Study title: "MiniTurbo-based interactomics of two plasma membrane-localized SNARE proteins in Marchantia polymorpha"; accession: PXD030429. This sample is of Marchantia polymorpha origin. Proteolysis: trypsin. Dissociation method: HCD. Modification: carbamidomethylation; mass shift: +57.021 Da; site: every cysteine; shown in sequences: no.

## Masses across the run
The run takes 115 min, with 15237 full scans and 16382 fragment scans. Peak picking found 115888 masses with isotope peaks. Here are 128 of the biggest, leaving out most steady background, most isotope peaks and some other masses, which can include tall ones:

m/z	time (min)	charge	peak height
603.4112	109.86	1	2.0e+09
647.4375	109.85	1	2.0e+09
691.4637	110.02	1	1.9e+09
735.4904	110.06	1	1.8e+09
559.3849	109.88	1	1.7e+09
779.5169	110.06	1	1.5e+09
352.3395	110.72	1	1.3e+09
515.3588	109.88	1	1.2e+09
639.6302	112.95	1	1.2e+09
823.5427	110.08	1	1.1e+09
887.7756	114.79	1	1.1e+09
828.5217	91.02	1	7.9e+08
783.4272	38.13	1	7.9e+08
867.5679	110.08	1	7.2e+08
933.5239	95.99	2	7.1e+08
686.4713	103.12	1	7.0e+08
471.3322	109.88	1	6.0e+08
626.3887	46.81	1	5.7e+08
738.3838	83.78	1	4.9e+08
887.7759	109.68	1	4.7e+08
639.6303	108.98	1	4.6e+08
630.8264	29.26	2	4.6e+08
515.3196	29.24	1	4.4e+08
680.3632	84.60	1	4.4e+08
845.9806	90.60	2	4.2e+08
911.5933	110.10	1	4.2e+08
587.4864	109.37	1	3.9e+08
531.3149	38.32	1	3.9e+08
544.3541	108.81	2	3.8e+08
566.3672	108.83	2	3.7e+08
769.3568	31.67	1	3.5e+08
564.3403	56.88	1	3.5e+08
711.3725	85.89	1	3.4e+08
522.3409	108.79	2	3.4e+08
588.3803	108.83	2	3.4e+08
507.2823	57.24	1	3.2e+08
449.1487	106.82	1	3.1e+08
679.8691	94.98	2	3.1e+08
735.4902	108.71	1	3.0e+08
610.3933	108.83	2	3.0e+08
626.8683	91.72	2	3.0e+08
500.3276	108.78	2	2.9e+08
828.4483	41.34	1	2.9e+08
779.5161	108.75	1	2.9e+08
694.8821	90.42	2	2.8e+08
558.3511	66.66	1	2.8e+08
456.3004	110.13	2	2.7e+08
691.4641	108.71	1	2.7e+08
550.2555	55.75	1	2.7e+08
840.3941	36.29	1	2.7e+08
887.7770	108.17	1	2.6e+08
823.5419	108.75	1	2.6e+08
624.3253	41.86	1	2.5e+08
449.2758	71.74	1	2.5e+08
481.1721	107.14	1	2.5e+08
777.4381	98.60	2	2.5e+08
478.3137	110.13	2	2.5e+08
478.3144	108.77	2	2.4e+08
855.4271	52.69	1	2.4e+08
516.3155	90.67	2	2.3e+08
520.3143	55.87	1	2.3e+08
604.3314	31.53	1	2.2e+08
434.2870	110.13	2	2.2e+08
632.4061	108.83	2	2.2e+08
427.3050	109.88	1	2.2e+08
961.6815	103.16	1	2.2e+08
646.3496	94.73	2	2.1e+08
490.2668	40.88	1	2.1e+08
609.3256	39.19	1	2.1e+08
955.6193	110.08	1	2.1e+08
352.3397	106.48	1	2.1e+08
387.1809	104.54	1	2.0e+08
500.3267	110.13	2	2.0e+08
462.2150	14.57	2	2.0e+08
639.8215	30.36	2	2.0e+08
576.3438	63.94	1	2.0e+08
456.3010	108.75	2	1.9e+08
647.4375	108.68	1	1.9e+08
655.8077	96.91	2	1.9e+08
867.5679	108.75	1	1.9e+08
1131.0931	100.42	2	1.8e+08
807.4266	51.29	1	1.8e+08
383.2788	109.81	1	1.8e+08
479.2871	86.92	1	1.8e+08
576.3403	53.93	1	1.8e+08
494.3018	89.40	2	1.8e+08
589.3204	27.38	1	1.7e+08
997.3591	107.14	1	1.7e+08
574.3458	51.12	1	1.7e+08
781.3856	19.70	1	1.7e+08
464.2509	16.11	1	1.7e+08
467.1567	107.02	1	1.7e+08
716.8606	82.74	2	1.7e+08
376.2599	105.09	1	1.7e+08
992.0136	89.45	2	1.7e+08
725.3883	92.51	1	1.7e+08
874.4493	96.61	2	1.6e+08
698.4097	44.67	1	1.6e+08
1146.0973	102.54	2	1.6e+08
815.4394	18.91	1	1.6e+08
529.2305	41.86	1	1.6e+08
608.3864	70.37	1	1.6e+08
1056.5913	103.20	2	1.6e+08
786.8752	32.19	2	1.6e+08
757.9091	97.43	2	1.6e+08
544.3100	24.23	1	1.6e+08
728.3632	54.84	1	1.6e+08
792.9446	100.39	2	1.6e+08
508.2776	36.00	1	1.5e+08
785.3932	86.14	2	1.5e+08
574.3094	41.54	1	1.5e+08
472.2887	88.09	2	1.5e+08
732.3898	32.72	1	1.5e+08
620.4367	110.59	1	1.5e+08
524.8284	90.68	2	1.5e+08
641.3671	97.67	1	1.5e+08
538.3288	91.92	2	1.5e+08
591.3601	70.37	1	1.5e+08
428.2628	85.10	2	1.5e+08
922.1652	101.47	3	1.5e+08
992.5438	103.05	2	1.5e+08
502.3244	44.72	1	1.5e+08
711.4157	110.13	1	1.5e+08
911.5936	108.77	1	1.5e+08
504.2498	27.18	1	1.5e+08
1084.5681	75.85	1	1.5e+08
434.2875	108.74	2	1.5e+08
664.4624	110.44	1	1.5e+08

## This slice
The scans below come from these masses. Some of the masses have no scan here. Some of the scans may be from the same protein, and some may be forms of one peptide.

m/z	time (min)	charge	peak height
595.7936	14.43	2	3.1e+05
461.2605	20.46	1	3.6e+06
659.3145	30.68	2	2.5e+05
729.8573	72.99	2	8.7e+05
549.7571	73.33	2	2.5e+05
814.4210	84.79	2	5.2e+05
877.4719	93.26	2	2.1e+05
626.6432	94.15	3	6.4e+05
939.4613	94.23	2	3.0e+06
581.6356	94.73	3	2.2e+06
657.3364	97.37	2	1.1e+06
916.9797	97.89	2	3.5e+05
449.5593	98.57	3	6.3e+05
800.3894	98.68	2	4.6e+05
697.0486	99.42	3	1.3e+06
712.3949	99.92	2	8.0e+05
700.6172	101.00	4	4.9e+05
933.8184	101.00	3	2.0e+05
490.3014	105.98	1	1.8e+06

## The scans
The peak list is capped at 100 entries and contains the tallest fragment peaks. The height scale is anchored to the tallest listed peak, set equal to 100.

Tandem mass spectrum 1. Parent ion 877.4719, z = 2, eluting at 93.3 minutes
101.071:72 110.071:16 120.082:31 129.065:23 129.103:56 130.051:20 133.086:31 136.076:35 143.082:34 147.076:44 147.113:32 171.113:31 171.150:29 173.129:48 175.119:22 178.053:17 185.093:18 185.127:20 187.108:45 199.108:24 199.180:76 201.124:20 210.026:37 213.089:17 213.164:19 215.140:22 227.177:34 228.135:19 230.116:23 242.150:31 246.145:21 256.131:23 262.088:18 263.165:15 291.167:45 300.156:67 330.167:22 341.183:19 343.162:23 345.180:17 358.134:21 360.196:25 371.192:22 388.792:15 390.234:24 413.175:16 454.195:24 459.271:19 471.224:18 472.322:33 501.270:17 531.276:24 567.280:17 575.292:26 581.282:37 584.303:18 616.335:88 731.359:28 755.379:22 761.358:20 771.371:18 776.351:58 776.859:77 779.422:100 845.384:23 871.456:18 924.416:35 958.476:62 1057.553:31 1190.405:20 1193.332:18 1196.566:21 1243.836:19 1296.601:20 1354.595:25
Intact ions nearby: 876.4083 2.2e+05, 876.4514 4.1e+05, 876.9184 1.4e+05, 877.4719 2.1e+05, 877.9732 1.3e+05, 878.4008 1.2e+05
Call: ILQNDLVLNDPEVSGK (prob. 99%)
Source protein: protein-serine/threonine phosphatase (AXG93_3678s1010, A0A176W7W9)
Fragment annotation:
- 147.113: y1
- 291.167: y3
- 390.234: y4
- 616.335: y6
- 731.359: y7
- 958.476: y9
- 1057.553: y10
- 227.177: b2
- 584.303: b5
- 129.103: y1-H2O
- 187.108: y2-NH3
- 501.270: y5-H2O
- 755.379: y14-H2O²⁺
- 567.280: b5-NH3
- 779.422: b7-NH3
- 199.180: a2
- 343.162: internal NDL
- 358.134: internal QND
- 471.224: internal LQND
- 101.071: imm(Q)

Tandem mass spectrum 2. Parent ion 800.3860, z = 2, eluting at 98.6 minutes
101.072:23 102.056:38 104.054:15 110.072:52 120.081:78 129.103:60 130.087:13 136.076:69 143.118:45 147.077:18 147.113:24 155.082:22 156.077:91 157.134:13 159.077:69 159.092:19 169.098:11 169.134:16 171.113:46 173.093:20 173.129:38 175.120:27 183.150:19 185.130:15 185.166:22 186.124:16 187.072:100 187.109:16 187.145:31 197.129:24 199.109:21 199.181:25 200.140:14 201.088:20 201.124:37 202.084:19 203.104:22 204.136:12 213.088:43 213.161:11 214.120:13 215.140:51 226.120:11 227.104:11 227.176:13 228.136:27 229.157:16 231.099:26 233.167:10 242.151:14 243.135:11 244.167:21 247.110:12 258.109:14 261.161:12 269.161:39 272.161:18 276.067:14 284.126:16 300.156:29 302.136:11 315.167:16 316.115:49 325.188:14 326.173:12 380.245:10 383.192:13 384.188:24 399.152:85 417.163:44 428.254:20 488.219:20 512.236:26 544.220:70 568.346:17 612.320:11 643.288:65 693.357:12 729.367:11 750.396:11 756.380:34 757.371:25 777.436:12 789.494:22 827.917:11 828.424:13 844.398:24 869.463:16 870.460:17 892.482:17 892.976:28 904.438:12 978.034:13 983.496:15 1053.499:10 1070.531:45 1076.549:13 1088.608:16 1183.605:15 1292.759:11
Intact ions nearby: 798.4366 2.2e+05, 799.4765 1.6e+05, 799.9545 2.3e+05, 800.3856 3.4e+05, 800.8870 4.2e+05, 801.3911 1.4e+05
Call: DAETISNLIVCDLH (prob. 99%)
Source protein: Coatomer subunit epsilon (Mp_1g28220, A0AAF6AV57)
Fragment annotation:
- 156.077: y1
- 269.161: y2
- 384.188: y3
- 544.220: y4
- 643.288: y5
- 756.380: y6
- 869.463: y7
- 983.496: y8
- 1070.531: y9
- 1183.605: y10
- 187.072: b2
- 316.115: b3
- 417.163: b4
- 844.398: b8
- 1053.499: y9-NH3
- 399.152: b4-H2O
- 512.236: b5-H2O
- 159.077: a2
- 284.126: internal AET-H2O
- 302.136: internal AET
- 315.167: internal ISN
- 428.254: internal ISNL
- 488.219: internal IVCD
- 102.056: imm(E)
- 110.072: imm(H)
- 870.460: y7 iso1

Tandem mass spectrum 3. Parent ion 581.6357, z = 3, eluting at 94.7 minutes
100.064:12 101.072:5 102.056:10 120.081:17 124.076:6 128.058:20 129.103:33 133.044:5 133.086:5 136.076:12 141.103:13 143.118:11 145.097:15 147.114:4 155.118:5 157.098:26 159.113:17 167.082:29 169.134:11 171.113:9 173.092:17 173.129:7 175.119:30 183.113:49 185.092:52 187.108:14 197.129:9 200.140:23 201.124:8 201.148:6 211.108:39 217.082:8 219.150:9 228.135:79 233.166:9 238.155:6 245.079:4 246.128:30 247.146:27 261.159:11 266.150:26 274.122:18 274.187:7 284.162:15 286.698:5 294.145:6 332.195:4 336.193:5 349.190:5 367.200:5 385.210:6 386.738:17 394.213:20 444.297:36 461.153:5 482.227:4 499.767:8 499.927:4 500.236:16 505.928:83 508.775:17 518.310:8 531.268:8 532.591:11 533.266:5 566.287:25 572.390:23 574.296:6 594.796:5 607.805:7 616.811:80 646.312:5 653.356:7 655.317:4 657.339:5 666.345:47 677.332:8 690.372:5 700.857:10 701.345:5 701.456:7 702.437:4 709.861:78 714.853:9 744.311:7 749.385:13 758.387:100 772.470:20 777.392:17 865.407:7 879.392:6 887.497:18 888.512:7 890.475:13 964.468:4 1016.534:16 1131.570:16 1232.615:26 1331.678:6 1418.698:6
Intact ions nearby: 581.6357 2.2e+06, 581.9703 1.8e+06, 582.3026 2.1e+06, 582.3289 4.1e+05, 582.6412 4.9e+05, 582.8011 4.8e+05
Call: INPSVTDEDAEKGLVR (prob. 99%)
Source protein: GS catalytic domain-containing protein (Mp_5g24520, A0AAF6BLV0)
Fragment annotation:
- 175.119: y1
- 274.187: y2
- 444.297: y4
- 572.390: y5
- 286.698: y5²⁺
- 772.470: y7
- 386.738: y7²⁺
- 887.497: y8
- 1016.534: y9
- 508.775: y9²⁺
- 1131.570: y10
- 566.287: y10²⁺
- 1232.615: y11
- 616.811: y11²⁺
- 1331.678: y12
- 666.345: y12²⁺
- 709.861: y13²⁺
- 758.387: y14²⁺
- 505.928: y14³⁺
- 228.135: b2
- 499.767: y9-H2O²⁺
- 607.805: y11-H2O²⁺
- 657.339: y12-H2O²⁺
- 700.857: y13-H2O²⁺
- 701.345: y13-NH3²⁺
- 749.385: y14-H2O²⁺
- 211.108: b2-NH3
- 394.213: b4-H2O
- 200.140: a2
- 143.118: internal GL-CO
- 157.098: internal PS-CO
- 159.113: internal SV-CO
- 167.082: internal PS-H2O
- 171.113: internal GL
- 173.129: internal VT-CO
- 183.113: internal VT-H2O
- 185.092: internal PS
- 187.108: internal SV
- 201.124: internal VT
- 217.082: internal TD
- 245.079: internal DE
- 266.150: internal PSV-H2O
- 284.162: internal PSV
- 385.210: internal PSVT
- 461.153: internal TDED
- 500.236: internal PSVTD
- 102.056: imm(E)

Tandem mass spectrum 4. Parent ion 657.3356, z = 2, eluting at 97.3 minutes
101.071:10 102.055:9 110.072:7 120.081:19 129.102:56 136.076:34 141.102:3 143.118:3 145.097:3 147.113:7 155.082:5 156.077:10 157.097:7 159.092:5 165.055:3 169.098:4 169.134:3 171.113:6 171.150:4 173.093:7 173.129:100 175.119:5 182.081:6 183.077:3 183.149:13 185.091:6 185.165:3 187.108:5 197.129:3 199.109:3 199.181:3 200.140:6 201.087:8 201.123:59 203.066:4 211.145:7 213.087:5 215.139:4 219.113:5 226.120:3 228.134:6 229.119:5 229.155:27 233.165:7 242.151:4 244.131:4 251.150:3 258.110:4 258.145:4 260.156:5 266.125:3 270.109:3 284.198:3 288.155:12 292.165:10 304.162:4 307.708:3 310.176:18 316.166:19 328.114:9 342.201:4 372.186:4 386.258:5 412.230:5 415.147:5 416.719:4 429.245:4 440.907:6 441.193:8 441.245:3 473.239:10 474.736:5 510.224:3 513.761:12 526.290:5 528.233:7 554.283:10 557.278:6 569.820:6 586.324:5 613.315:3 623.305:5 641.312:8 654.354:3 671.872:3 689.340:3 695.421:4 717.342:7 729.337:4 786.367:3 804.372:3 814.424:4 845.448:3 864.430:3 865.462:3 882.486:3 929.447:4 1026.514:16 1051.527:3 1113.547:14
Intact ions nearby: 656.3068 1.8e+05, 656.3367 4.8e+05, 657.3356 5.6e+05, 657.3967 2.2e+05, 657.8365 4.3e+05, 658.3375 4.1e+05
Call: SLSPDDLLYKY (prob. 99%)
Source protein: GS catalytic domain-containing protein (Mp_5g24520, A0AAF6BLV0)
Fragment annotation:
- 182.081: y1
- 310.176: y2
- 473.239: y3
- 586.324: y4
- 1026.514: y8
- 513.761: y8²⁺
- 1113.547: y9
- 557.278: y9²⁺
- 201.123: b2
- 288.155: b3
- 292.165: y2-H2O
- 173.129: a2
- 328.114: internal PDD
- 342.201: internal DLL
- 415.147: internal SPDD
- 554.283: internal PDDLL
- 717.342: internal PDDLLY
- 136.076: imm(Y)

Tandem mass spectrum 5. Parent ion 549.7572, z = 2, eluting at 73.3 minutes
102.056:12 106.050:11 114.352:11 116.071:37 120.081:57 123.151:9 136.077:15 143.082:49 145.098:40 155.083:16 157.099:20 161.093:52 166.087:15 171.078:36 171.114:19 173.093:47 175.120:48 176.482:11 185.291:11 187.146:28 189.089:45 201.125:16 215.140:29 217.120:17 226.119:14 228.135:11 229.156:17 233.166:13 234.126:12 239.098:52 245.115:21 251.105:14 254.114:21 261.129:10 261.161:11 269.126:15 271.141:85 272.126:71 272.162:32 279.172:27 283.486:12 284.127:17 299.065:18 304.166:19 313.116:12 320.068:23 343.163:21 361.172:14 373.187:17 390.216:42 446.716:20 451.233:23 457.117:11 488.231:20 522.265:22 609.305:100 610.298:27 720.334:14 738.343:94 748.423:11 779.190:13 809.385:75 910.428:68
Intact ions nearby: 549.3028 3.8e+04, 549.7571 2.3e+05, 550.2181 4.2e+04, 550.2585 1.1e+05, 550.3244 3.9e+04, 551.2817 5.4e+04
Call: STTAESAFER (prob. 99%)
Source protein: Coatomer subunit epsilon (Mp_1g28220, A0AAF6AV57)
Fragment annotation:
- 175.120: y1
- 304.166: y2
- 451.233: y3
- 522.265: y4
- 609.305: y5
- 738.343: y6
- 809.385: y7
- 910.428: y8
- 189.089: b2
- 361.172: b4
- 720.334: y6-H2O
- 446.716: y8-H2O²⁺
- 171.078: b2-H2O
- 272.126: b3-H2O
- 343.163: b4-H2O
- 161.093: a2
- 145.098: internal TA-CO
- 155.083: internal TA-H2O
- 173.093: internal TA
- 102.056: imm(E)
- 120.081: imm(F)

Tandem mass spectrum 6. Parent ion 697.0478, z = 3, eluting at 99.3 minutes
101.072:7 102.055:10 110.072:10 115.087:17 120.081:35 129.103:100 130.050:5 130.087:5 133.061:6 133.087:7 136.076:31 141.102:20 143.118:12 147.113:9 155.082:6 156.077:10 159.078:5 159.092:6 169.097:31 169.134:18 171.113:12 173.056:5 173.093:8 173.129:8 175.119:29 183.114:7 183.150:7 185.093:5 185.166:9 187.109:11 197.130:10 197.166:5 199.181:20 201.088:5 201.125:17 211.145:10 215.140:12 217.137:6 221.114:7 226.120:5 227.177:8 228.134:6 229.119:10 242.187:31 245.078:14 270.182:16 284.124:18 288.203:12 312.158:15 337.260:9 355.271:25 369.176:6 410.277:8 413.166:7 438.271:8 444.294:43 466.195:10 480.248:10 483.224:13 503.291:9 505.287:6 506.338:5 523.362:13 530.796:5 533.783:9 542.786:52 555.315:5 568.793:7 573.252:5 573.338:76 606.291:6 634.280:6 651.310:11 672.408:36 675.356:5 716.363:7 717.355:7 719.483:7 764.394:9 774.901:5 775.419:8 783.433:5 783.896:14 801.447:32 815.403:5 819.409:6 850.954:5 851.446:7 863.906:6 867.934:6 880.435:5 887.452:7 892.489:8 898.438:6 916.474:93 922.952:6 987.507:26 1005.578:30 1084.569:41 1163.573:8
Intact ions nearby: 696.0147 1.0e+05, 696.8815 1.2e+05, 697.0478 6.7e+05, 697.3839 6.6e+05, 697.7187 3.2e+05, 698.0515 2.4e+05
Call: LKLPAPVDGNPADEVEGVIR (prob. 99%)
Source protein: GS catalytic domain-containing protein (Mp_5g24520, A0AAF6BLV0)
Fragment annotation:
- 175.119: y1
- 288.203: y2
- 444.294: y4
- 573.338: y5
- 672.408: y6
- 801.447: y7
- 916.474: y8
- 987.507: y9
- 1084.569: y10
- 542.786: y10²⁺
- 783.896: y15²⁺
- 819.409: y16²⁺
- 867.934: y17²⁺
- 242.187: b2
- 355.271: b3
- 523.362: b5
- 719.483: b7
- 1005.578: b10
- 503.291: b10²⁺
- 783.433: y7-H2O
- 533.783: y10-H2O²⁺
- 337.260: b3-H2O
- 169.134: b3-H2O²⁺
- 506.338: b5-NH3
- 141.102: internal PA-CO
- 169.097: internal PA
- 173.056: internal DG
- 183.150: internal LP-CO
- 197.130: internal PV
- 201.125: internal EV-CO
- 211.145: internal LP
- 229.119: internal EV
- 245.078: internal DE
- 270.182: internal GVI
- 284.124: internal PAD
- 312.158: internal PVD
- 369.176: internal PVDG
- 410.277: internal KLPA
- 413.166: internal PADE
- 480.248: internal PAPVD
- 483.224: internal PVDGN
- 102.055: imm(E)

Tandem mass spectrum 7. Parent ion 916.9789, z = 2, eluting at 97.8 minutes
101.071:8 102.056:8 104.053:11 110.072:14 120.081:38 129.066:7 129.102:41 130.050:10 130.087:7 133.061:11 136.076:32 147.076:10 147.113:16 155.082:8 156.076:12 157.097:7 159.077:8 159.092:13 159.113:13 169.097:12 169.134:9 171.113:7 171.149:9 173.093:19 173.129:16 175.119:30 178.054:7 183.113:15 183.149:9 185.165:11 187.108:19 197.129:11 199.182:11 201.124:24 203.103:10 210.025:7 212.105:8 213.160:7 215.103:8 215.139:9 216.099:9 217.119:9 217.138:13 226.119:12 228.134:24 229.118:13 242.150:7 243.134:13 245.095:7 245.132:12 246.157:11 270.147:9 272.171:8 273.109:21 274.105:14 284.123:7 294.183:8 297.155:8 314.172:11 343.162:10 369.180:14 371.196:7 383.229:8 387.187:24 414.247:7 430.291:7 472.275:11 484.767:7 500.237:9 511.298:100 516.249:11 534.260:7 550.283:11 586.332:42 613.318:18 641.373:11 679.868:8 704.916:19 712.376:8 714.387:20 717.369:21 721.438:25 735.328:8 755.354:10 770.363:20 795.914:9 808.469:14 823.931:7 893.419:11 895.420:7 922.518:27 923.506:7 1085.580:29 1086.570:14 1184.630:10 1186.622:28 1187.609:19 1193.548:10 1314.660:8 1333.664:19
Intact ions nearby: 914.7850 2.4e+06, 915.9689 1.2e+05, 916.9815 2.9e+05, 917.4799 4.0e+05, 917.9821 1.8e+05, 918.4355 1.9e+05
Call: LSADLFTYNSPIPPAAR (prob. 98%)
Source protein: SSUH2-like protein (AXG93_698s1090, A0A176VEW3)
Fragment annotation:
- 175.119: y1
- 246.157: y2
- 414.247: y4
- 511.298: y5
- 721.438: y7
- 808.469: y8
- 922.518: y9
- 1085.580: y10
- 1186.622: y11
- 201.124: b2
- 387.187: b4
- 183.113: b2-H2O
- 369.180: b4-H2O
- 173.129: a2
- 274.105: internal SAD
- 120.081: imm(F)
- 136.076: imm(Y)

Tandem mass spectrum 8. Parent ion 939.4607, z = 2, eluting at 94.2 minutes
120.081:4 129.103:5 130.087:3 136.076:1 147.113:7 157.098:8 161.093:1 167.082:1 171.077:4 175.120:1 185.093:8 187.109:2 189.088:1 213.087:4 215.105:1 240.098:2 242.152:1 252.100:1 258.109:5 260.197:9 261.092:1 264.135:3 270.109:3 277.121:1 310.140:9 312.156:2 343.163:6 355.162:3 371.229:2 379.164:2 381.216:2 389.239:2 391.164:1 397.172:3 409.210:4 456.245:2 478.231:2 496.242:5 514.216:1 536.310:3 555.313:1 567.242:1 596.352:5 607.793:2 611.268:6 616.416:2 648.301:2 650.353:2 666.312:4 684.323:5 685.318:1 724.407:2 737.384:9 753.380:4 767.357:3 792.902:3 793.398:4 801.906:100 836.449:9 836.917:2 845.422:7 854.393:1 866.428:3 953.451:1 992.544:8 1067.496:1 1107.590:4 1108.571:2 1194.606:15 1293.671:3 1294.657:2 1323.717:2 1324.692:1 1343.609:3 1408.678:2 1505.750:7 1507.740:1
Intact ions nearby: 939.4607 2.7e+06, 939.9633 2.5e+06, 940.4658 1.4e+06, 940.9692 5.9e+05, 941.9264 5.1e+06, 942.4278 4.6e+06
Call: TSSPPDVSDGVVSNFELK (prob. 99%)
Source protein: GS catalytic domain-containing protein (Mp_5g24520, A0AAF6BLV0)
Fragment annotation:
- 147.113: y1
- 260.197: y2
- 389.239: y3
- 536.310: y4
- 650.353: y5
- 737.384: y6
- 836.449: y7
- 992.544: y9
- 1194.606: y11
- 1293.671: y12
- 1505.750: y14
- 753.380: y14²⁺
- 801.906: y15²⁺
- 845.422: y16²⁺
- 189.088: b2
- 684.323: b7
- 129.103: y1-H2O
- 130.087: y1-NH3
- 371.229: y3-H2O
- 792.902: y15-H2O²⁺
- 793.398: y15-NH3²⁺
- 836.917: y16-NH3²⁺
- 171.077: b2-H2O
- 258.109: b3-H2O
- 355.162: b4-H2O
- 567.242: b6-H2O
- 666.312: b7-H2O
- 161.093: a2
- 157.098: internal GV
- 167.082: internal SP-H2O
- 185.093: internal SP
- 187.109: internal VS
- 213.087: internal PD
- 215.105: internal DV
- 277.121: internal FE
- 310.140: internal PPD
- 312.156: internal PDV
- 391.164: internal NFE
- 397.172: internal SPPD
- 409.210: internal PPDV
- 496.242: internal PPDVS
- 514.216: internal PDVSD
- 611.268: internal PPDVSD
- 120.081: imm(F)

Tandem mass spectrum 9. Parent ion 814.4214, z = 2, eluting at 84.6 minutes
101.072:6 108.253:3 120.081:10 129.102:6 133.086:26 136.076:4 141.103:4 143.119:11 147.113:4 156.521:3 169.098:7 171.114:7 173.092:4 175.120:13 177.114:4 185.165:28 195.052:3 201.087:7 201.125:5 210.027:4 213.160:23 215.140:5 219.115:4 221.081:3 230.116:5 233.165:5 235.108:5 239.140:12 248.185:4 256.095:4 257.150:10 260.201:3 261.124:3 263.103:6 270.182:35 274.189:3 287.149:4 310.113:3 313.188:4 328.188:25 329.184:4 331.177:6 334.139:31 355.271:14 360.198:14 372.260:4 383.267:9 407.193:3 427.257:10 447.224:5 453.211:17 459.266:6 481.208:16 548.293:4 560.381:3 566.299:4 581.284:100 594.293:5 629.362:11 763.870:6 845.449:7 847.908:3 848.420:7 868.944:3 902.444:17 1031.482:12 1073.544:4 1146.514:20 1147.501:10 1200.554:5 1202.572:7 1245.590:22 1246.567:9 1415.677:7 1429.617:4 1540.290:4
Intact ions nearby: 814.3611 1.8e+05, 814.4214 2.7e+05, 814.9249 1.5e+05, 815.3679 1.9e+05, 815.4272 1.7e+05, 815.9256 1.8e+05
Call: LVGIVDESNNQVGQR (prob. 99%)
Source protein: SART-1 family protein DOT2 (AXG93_4776s1070, A0A176VUA6)
Fragment annotation:
- 175.120: y1
- 360.198: y3
- 459.266: y4
- 902.444: y8
- 1031.482: y9
- 1146.514: y10
- 1245.590: y11
- 1415.677: y13
- 213.160: b2
- 270.182: b3
- 383.267: b4
- 185.165: a2
- 355.271: a4
- 328.188: internal IVD
- 101.072: imm(Q)

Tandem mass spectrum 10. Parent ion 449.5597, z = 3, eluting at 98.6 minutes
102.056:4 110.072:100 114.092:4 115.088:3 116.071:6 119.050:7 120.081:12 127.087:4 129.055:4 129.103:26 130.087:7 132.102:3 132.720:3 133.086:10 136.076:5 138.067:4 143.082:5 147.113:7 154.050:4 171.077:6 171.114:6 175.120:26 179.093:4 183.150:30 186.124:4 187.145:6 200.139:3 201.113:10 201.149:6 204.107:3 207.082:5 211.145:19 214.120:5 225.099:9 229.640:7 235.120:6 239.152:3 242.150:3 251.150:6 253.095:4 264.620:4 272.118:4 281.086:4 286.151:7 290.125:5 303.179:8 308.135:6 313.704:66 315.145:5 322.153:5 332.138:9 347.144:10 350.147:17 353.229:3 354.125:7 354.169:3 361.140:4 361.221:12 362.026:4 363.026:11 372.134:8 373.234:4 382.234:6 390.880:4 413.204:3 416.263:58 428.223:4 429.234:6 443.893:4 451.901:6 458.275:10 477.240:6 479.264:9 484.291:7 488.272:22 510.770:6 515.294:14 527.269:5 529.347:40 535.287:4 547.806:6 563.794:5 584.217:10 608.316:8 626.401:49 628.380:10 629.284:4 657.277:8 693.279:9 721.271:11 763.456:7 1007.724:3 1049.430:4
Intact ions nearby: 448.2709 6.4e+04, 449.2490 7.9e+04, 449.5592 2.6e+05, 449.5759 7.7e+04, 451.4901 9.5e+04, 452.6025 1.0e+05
Call: M[Oxidation]SHPDHPLIQR (prob. 95%)
Source protein: Coatomer subunit epsilon (Mp_1g28220, A0AAF6AV57)
Fragment annotation:
- 175.120: y1
- 303.179: y2
- 416.263: y3
- 529.347: y4
- 626.401: y5
- 313.704: y5²⁺
- 763.456: y6
- 382.234: y6²⁺
- 488.272: y8²⁺
- 372.134: b3
- 584.217: b5
- 721.271: b6
- 361.140: b6²⁺
- 286.151: y2-NH3
- 479.264: y8-H2O²⁺
- 547.806: y9-H2O²⁺
- 171.077: b2-CH4SO
- 308.135: b3-CH4SO
- 354.125: b3-H2O
- 657.277: b6-CH4SO
- 207.082: a2
- 693.279: a6
- 443.893: parent-NH3³⁺
- 183.150: internal PL-CO
- 211.145: internal PL
- 225.099: internal SH
- 235.120: internal HP
- 242.150: internal IQ
- 253.095: internal DH
- 322.153: internal SHP
- 350.147: internal HPD
- 110.072: imm(H)
Looks chimeric with: VREVKEDNVTLGPSVR/4 at m/z 450.25, with y3 361.221, y4 458.275, b4 484.291, y5 515.294, y6 628.380

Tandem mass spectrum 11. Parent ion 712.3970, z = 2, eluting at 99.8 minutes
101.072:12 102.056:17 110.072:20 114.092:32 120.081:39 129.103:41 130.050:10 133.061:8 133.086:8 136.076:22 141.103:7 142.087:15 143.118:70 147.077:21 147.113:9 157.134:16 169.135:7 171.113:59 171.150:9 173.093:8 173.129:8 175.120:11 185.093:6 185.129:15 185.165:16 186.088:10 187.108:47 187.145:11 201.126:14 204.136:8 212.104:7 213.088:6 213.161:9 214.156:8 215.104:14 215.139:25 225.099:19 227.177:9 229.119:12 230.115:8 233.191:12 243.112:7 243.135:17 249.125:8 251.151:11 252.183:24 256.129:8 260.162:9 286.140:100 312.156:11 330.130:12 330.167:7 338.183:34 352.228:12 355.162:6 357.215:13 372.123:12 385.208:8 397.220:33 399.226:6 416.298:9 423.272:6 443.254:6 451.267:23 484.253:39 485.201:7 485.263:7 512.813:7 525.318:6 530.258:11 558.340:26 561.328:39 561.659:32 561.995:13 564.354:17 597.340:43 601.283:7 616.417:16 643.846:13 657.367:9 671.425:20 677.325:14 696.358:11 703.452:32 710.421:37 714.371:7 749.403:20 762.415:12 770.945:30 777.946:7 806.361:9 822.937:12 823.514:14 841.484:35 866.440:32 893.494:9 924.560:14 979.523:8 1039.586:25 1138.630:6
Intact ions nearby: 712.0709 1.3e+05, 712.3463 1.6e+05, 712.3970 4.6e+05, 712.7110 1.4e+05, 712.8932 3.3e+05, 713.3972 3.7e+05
Call: GLDVDTLIISHIQ (prob. 99%)
Source protein: Uncharacterized protein (AXG93_2018s1220, A0A176WFA4)
Fragment annotation:
- 147.077: y1
- 260.162: y2
- 397.220: y3
- 484.253: y4
- 597.340: y5
- 710.421: y6
- 823.514: y7
- 924.560: y8
- 1039.586: y9
- 171.113: b2
- 286.140: b3
- 385.208: b4
- 601.283: b6
- 714.371: b7
- 130.050: y1-NH3
- 243.135: y2-NH3
- 696.358: b7-H2O
- 143.118: a2
- 357.215: a4
- 312.156: internal DTL-H2O
- 330.130: internal DVD
- 330.167: internal DTL
- 338.183: internal ISH
- 443.254: internal DTLI
- 451.267: internal IISH
- 101.072: imm(Q)
- 110.072: imm(H)

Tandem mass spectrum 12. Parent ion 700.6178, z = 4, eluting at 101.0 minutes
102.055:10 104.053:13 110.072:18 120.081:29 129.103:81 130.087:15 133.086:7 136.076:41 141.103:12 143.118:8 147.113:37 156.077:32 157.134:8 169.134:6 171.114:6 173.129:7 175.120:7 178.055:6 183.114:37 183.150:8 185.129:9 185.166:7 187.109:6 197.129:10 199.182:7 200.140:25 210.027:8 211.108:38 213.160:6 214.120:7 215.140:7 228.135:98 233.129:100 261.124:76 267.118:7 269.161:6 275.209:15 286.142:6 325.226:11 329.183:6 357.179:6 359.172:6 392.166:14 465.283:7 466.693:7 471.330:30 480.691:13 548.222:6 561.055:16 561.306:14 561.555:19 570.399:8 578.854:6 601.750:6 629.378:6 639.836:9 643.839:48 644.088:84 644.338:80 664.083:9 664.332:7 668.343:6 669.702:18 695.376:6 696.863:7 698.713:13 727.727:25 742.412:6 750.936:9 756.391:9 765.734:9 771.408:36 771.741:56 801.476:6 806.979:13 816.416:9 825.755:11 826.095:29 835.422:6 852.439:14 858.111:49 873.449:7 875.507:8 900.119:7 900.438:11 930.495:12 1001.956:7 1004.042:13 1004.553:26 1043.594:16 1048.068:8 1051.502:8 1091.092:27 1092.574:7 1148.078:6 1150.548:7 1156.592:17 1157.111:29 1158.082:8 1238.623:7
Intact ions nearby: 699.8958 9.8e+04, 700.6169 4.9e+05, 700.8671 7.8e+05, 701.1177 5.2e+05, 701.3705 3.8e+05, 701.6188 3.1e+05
Call: INPYMSSPCHIELTLSEKEVPVKK (prob. 99%)
Source protein: Uncharacterized protein (AXG93_2018s1220, A0A176WFA4)
Fragment annotation:
- 147.113: y1
- 275.209: y2
- 471.330: y4
- 570.399: y5
- 1043.594: y9
- 578.854: y10²⁺
- 629.378: y11²⁺
- 806.979: y14²⁺
- 875.507: y15²⁺
- 1004.042: y17²⁺
- 669.702: y17³⁺
- 698.713: y18³⁺
- 1091.092: y19²⁺
- 727.727: y19³⁺
- 1156.592: y20²⁺
- 771.408: y20³⁺
- 825.755: y21³⁺
- 858.111: y22³⁺
- 643.839: y22⁴⁺
- 228.135: b2
- 129.103: y1-H2O
- 130.087: y1-NH3
- 1148.078: y20-NH3²⁺
- 211.108: b2-NH3
- 200.140: a2
- 325.226: internal PVK
- 392.166: internal PYM
- 102.055: imm(E)
- 104.053: imm(M)
- 110.072: imm(H)
- 136.076: imm(Y)
- 644.088: y22⁴⁺ iso1
- 644.338: y22⁴⁺ iso2
- 771.741: y20³⁺ iso1
- 826.095: y21³⁺ iso1
- 1004.553: y17²⁺ iso1

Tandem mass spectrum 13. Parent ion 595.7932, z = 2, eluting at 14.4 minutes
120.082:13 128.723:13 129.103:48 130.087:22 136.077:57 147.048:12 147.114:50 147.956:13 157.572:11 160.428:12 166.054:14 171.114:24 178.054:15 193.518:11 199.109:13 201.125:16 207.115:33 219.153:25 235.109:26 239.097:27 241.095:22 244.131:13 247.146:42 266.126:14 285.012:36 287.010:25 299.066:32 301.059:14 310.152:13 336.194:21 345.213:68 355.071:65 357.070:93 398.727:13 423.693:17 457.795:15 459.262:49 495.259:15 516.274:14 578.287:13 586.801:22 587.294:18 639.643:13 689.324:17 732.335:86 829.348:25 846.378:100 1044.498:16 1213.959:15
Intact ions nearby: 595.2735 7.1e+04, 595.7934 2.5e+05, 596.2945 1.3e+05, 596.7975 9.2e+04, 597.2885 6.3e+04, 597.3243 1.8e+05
Call: YAREPDNPTK (prob. 90%)
Source protein: Uncharacterized protein (AXG93_2018s1220, A0A176WFA4)
Fragment annotation:
- 147.114: y1
- 345.213: y3
- 459.262: y4
- 235.109: b2
- 732.335: b6
- 846.378: b7
- 423.693: b7²⁺
- 129.103: y1-H2O
- 130.087: y1-NH3
- 829.348: b7-NH3
- 207.115: a2
- 136.077: imm(Y)

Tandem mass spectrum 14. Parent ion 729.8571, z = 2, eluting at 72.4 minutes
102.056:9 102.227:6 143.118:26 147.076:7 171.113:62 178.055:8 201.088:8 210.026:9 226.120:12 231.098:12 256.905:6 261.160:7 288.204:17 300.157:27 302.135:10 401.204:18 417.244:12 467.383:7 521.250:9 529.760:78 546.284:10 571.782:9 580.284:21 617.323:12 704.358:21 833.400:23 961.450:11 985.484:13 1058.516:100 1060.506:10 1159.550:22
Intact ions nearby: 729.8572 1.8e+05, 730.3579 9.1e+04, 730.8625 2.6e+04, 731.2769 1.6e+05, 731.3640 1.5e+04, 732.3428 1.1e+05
Call: VAETPQESAEEIR (prob. 99%)
Source protein: ABC transporter E family member 2 (AXG93_242s1020, A0A176VNR2)
Fragment annotation:
- 288.204: y2
- 417.244: y3
- 546.284: y4
- 617.323: y5
- 704.358: y6
- 833.400: y7
- 961.450: y8
- 1058.516: y9
- 529.760: y9²⁺
- 1159.550: y10
- 580.284: y10²⁺
- 171.113: b2
- 300.157: b3
- 401.204: b4
- 521.250: y9-NH3²⁺
- 143.118: a2
- 201.088: internal AE
- 226.120: internal PQ
- 231.098: internal ET
- 302.135: internal AET
- 102.056: imm(E)

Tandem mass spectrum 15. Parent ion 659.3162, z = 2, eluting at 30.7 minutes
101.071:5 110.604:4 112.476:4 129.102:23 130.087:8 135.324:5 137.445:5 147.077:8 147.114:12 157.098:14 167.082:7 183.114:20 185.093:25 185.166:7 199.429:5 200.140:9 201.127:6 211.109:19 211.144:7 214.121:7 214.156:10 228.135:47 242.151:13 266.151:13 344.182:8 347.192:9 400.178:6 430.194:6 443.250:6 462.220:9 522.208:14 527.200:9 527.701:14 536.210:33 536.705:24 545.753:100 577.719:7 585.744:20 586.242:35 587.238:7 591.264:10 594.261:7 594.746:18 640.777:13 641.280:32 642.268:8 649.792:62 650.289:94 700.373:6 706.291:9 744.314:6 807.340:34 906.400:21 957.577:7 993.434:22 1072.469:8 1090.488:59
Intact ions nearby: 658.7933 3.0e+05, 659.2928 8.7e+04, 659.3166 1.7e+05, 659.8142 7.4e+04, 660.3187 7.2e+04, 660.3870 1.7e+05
Against scan 3, the neutral mass is about 425.27 Da lighter. The peaks in common include scan 3's b2. Moved by the same mass: that scan's y8 to 462.220 (y4 here), y9 to 591.264 (y5 here), y10 to 706.291 (y6 here), y11 to 807.340 (y7 here), y12 to 906.400 (y8 here).
Call: INPSVTDEDAEK (prob. 90%)
Source protein: GS catalytic domain-containing protein (Mp_5g24520, A0AAF6BLV0)
Fragment annotation:
- 147.114: y1
- 347.192: y3
- 462.220: y4
- 591.264: y5
- 706.291: y6
- 807.340: y7
- 906.400: y8
- 993.434: y9
- 1090.488: y10
- 545.753: y10²⁺
- 228.135: b2
- 129.102: y1-H2O
- 130.087: y1-NH3
- 1072.469: y10-H2O
- 594.261: y11-NH3²⁺
- 211.109: b2-NH3
- 200.140: a2

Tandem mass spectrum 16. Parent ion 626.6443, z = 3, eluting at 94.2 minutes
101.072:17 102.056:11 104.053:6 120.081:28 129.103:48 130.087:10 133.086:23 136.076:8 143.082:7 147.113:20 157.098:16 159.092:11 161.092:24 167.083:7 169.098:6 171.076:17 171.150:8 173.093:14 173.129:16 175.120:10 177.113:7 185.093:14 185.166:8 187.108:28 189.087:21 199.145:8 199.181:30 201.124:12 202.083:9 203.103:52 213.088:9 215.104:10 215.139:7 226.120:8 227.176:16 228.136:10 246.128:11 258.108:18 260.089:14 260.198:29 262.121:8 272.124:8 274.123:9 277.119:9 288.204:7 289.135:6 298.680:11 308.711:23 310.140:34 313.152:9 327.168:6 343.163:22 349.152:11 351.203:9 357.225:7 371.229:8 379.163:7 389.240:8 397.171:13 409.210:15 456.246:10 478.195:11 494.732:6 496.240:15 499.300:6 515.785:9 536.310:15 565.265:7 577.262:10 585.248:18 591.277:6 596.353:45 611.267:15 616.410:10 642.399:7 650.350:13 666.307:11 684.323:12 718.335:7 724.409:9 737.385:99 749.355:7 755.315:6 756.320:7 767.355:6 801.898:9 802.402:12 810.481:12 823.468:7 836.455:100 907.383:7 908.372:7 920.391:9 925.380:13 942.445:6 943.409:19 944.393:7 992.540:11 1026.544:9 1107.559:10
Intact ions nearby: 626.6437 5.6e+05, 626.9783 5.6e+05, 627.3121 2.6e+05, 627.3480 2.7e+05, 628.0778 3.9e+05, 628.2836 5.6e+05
The same neutral mass as scan 8, in a different charge state and at about the same time. The peaks in common include scan 8's y2, y3, y4, y5, y6, y7, y9 and y15²⁺.
Call: TSSPPDVSDGVVSNFELK (prob. 99%)
Source protein: GS catalytic domain-containing protein (Mp_5g24520, A0AAF6BLV0)
Fragment annotation:
- 147.113: y1
- 260.198: y2
- 389.240: y3
- 536.310: y4
- 650.350: y5
- 737.385: y6
- 836.455: y7
- 992.540: y9
- 1107.559: y10
- 801.898: y15²⁺
- 189.087: b2
- 585.248: b6
- 684.323: b7
- 943.409: b10
- 129.103: y1-H2O
- 130.087: y1-NH3
- 371.229: y3-H2O
- 171.076: b2-H2O
- 258.108: b3-H2O
- 666.307: b7-H2O
- 925.380: b10-H2O
- 161.092: a2
- 260.089: internal SDG
- 272.124: internal SSP
- 310.140: internal PPD
- 349.152: internal SNF
- 397.171: internal SPPD
- 409.210: internal PPDV
- 478.195: internal SNFE
- 496.240: internal PPDVS
- 611.267: internal PPDVSD
- 102.056: imm(E)
- 120.081: imm(F)
- 802.402: y15²⁺ iso1

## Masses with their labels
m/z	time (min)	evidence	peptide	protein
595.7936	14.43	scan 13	YAREPDNPTK	Uncharacterized protein (A0A176WFA4)
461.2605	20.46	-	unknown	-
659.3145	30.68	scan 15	INPSVTDEDAEK	GS catalytic domain-containing protein (A0AAF6BLV0)
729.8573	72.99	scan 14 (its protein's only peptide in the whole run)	VAETPQESAEEIR	ABC transporter E family member 2 (A0A176VNR2) (rests on one peptide)
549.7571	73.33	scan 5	STTAESAFER	Coatomer subunit epsilon (A0AAF6AV57)
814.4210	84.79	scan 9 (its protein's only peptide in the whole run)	LVGIVDESNNQVGQR	SART-1 family protein DOT2 (A0A176VUA6) (rests on one peptide)
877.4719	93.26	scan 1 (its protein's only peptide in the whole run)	ILQNDLVLNDPEVSGK	protein-serine/threonine phosphatase (A0A176W7W9) (rests on one peptide)
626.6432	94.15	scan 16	TSSPPDVSDGVVSNFELK	GS catalytic domain-containing protein (A0AAF6BLV0)
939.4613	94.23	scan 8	TSSPPDVSDGVVSNFELK	GS catalytic domain-containing protein (A0AAF6BLV0)
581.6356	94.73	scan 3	INPSVTDEDAEKGLVR	GS catalytic domain-containing protein (A0AAF6BLV0)
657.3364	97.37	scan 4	SLSPDDLLYKY	GS catalytic domain-containing protein (A0AAF6BLV0)
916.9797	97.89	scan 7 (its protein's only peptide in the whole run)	LSADLFTYNSPIPPAAR	SSUH2-like protein (A0A176VEW3) (rests on one peptide)
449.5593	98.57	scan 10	M[Oxidation]SHPDHPLIQR	Coatomer subunit epsilon (A0AAF6AV57)
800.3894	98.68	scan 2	DAETISNLIVCDLH	Coatomer subunit epsilon (A0AAF6AV57)
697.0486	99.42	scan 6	LKLPAPVDGNPADEVEGVIR	GS catalytic domain-containing protein (A0AAF6BLV0)
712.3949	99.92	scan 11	GLDVDTLIISHIQ	Uncharacterized protein (A0A176WFA4)
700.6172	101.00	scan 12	INPYMSSPCHIELTLSEKEVPVKK	Uncharacterized protein (A0A176WFA4)
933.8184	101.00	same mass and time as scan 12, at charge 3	INPYMSSPCHIELTLSEKEVPVKK	Uncharacterized protein (A0A176WFA4)
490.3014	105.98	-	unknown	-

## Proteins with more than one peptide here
- Scans 2, 5 and 10: 3 peptides of Coatomer subunit epsilon (Mp_1g28220, A0AAF6AV57). These scans cover residues 237-250 and 264-284 of its 292 residues.
- Scans 3, 4, 6, 8, 15 and 16: 5 peptides of GS catalytic domain-containing protein (Mp_5g24520, A0AAF6BLV0). These scans cover residues 195-210, 746-763, 790-809 and 853-863 of its 863 residues.
- Scans 11, 12 and 13: 3 peptides of Uncharacterized protein (AXG93_2018s1220, A0A176WFA4). These scans cover residues 4-13, 107-119 and 137-160 of its 183 residues.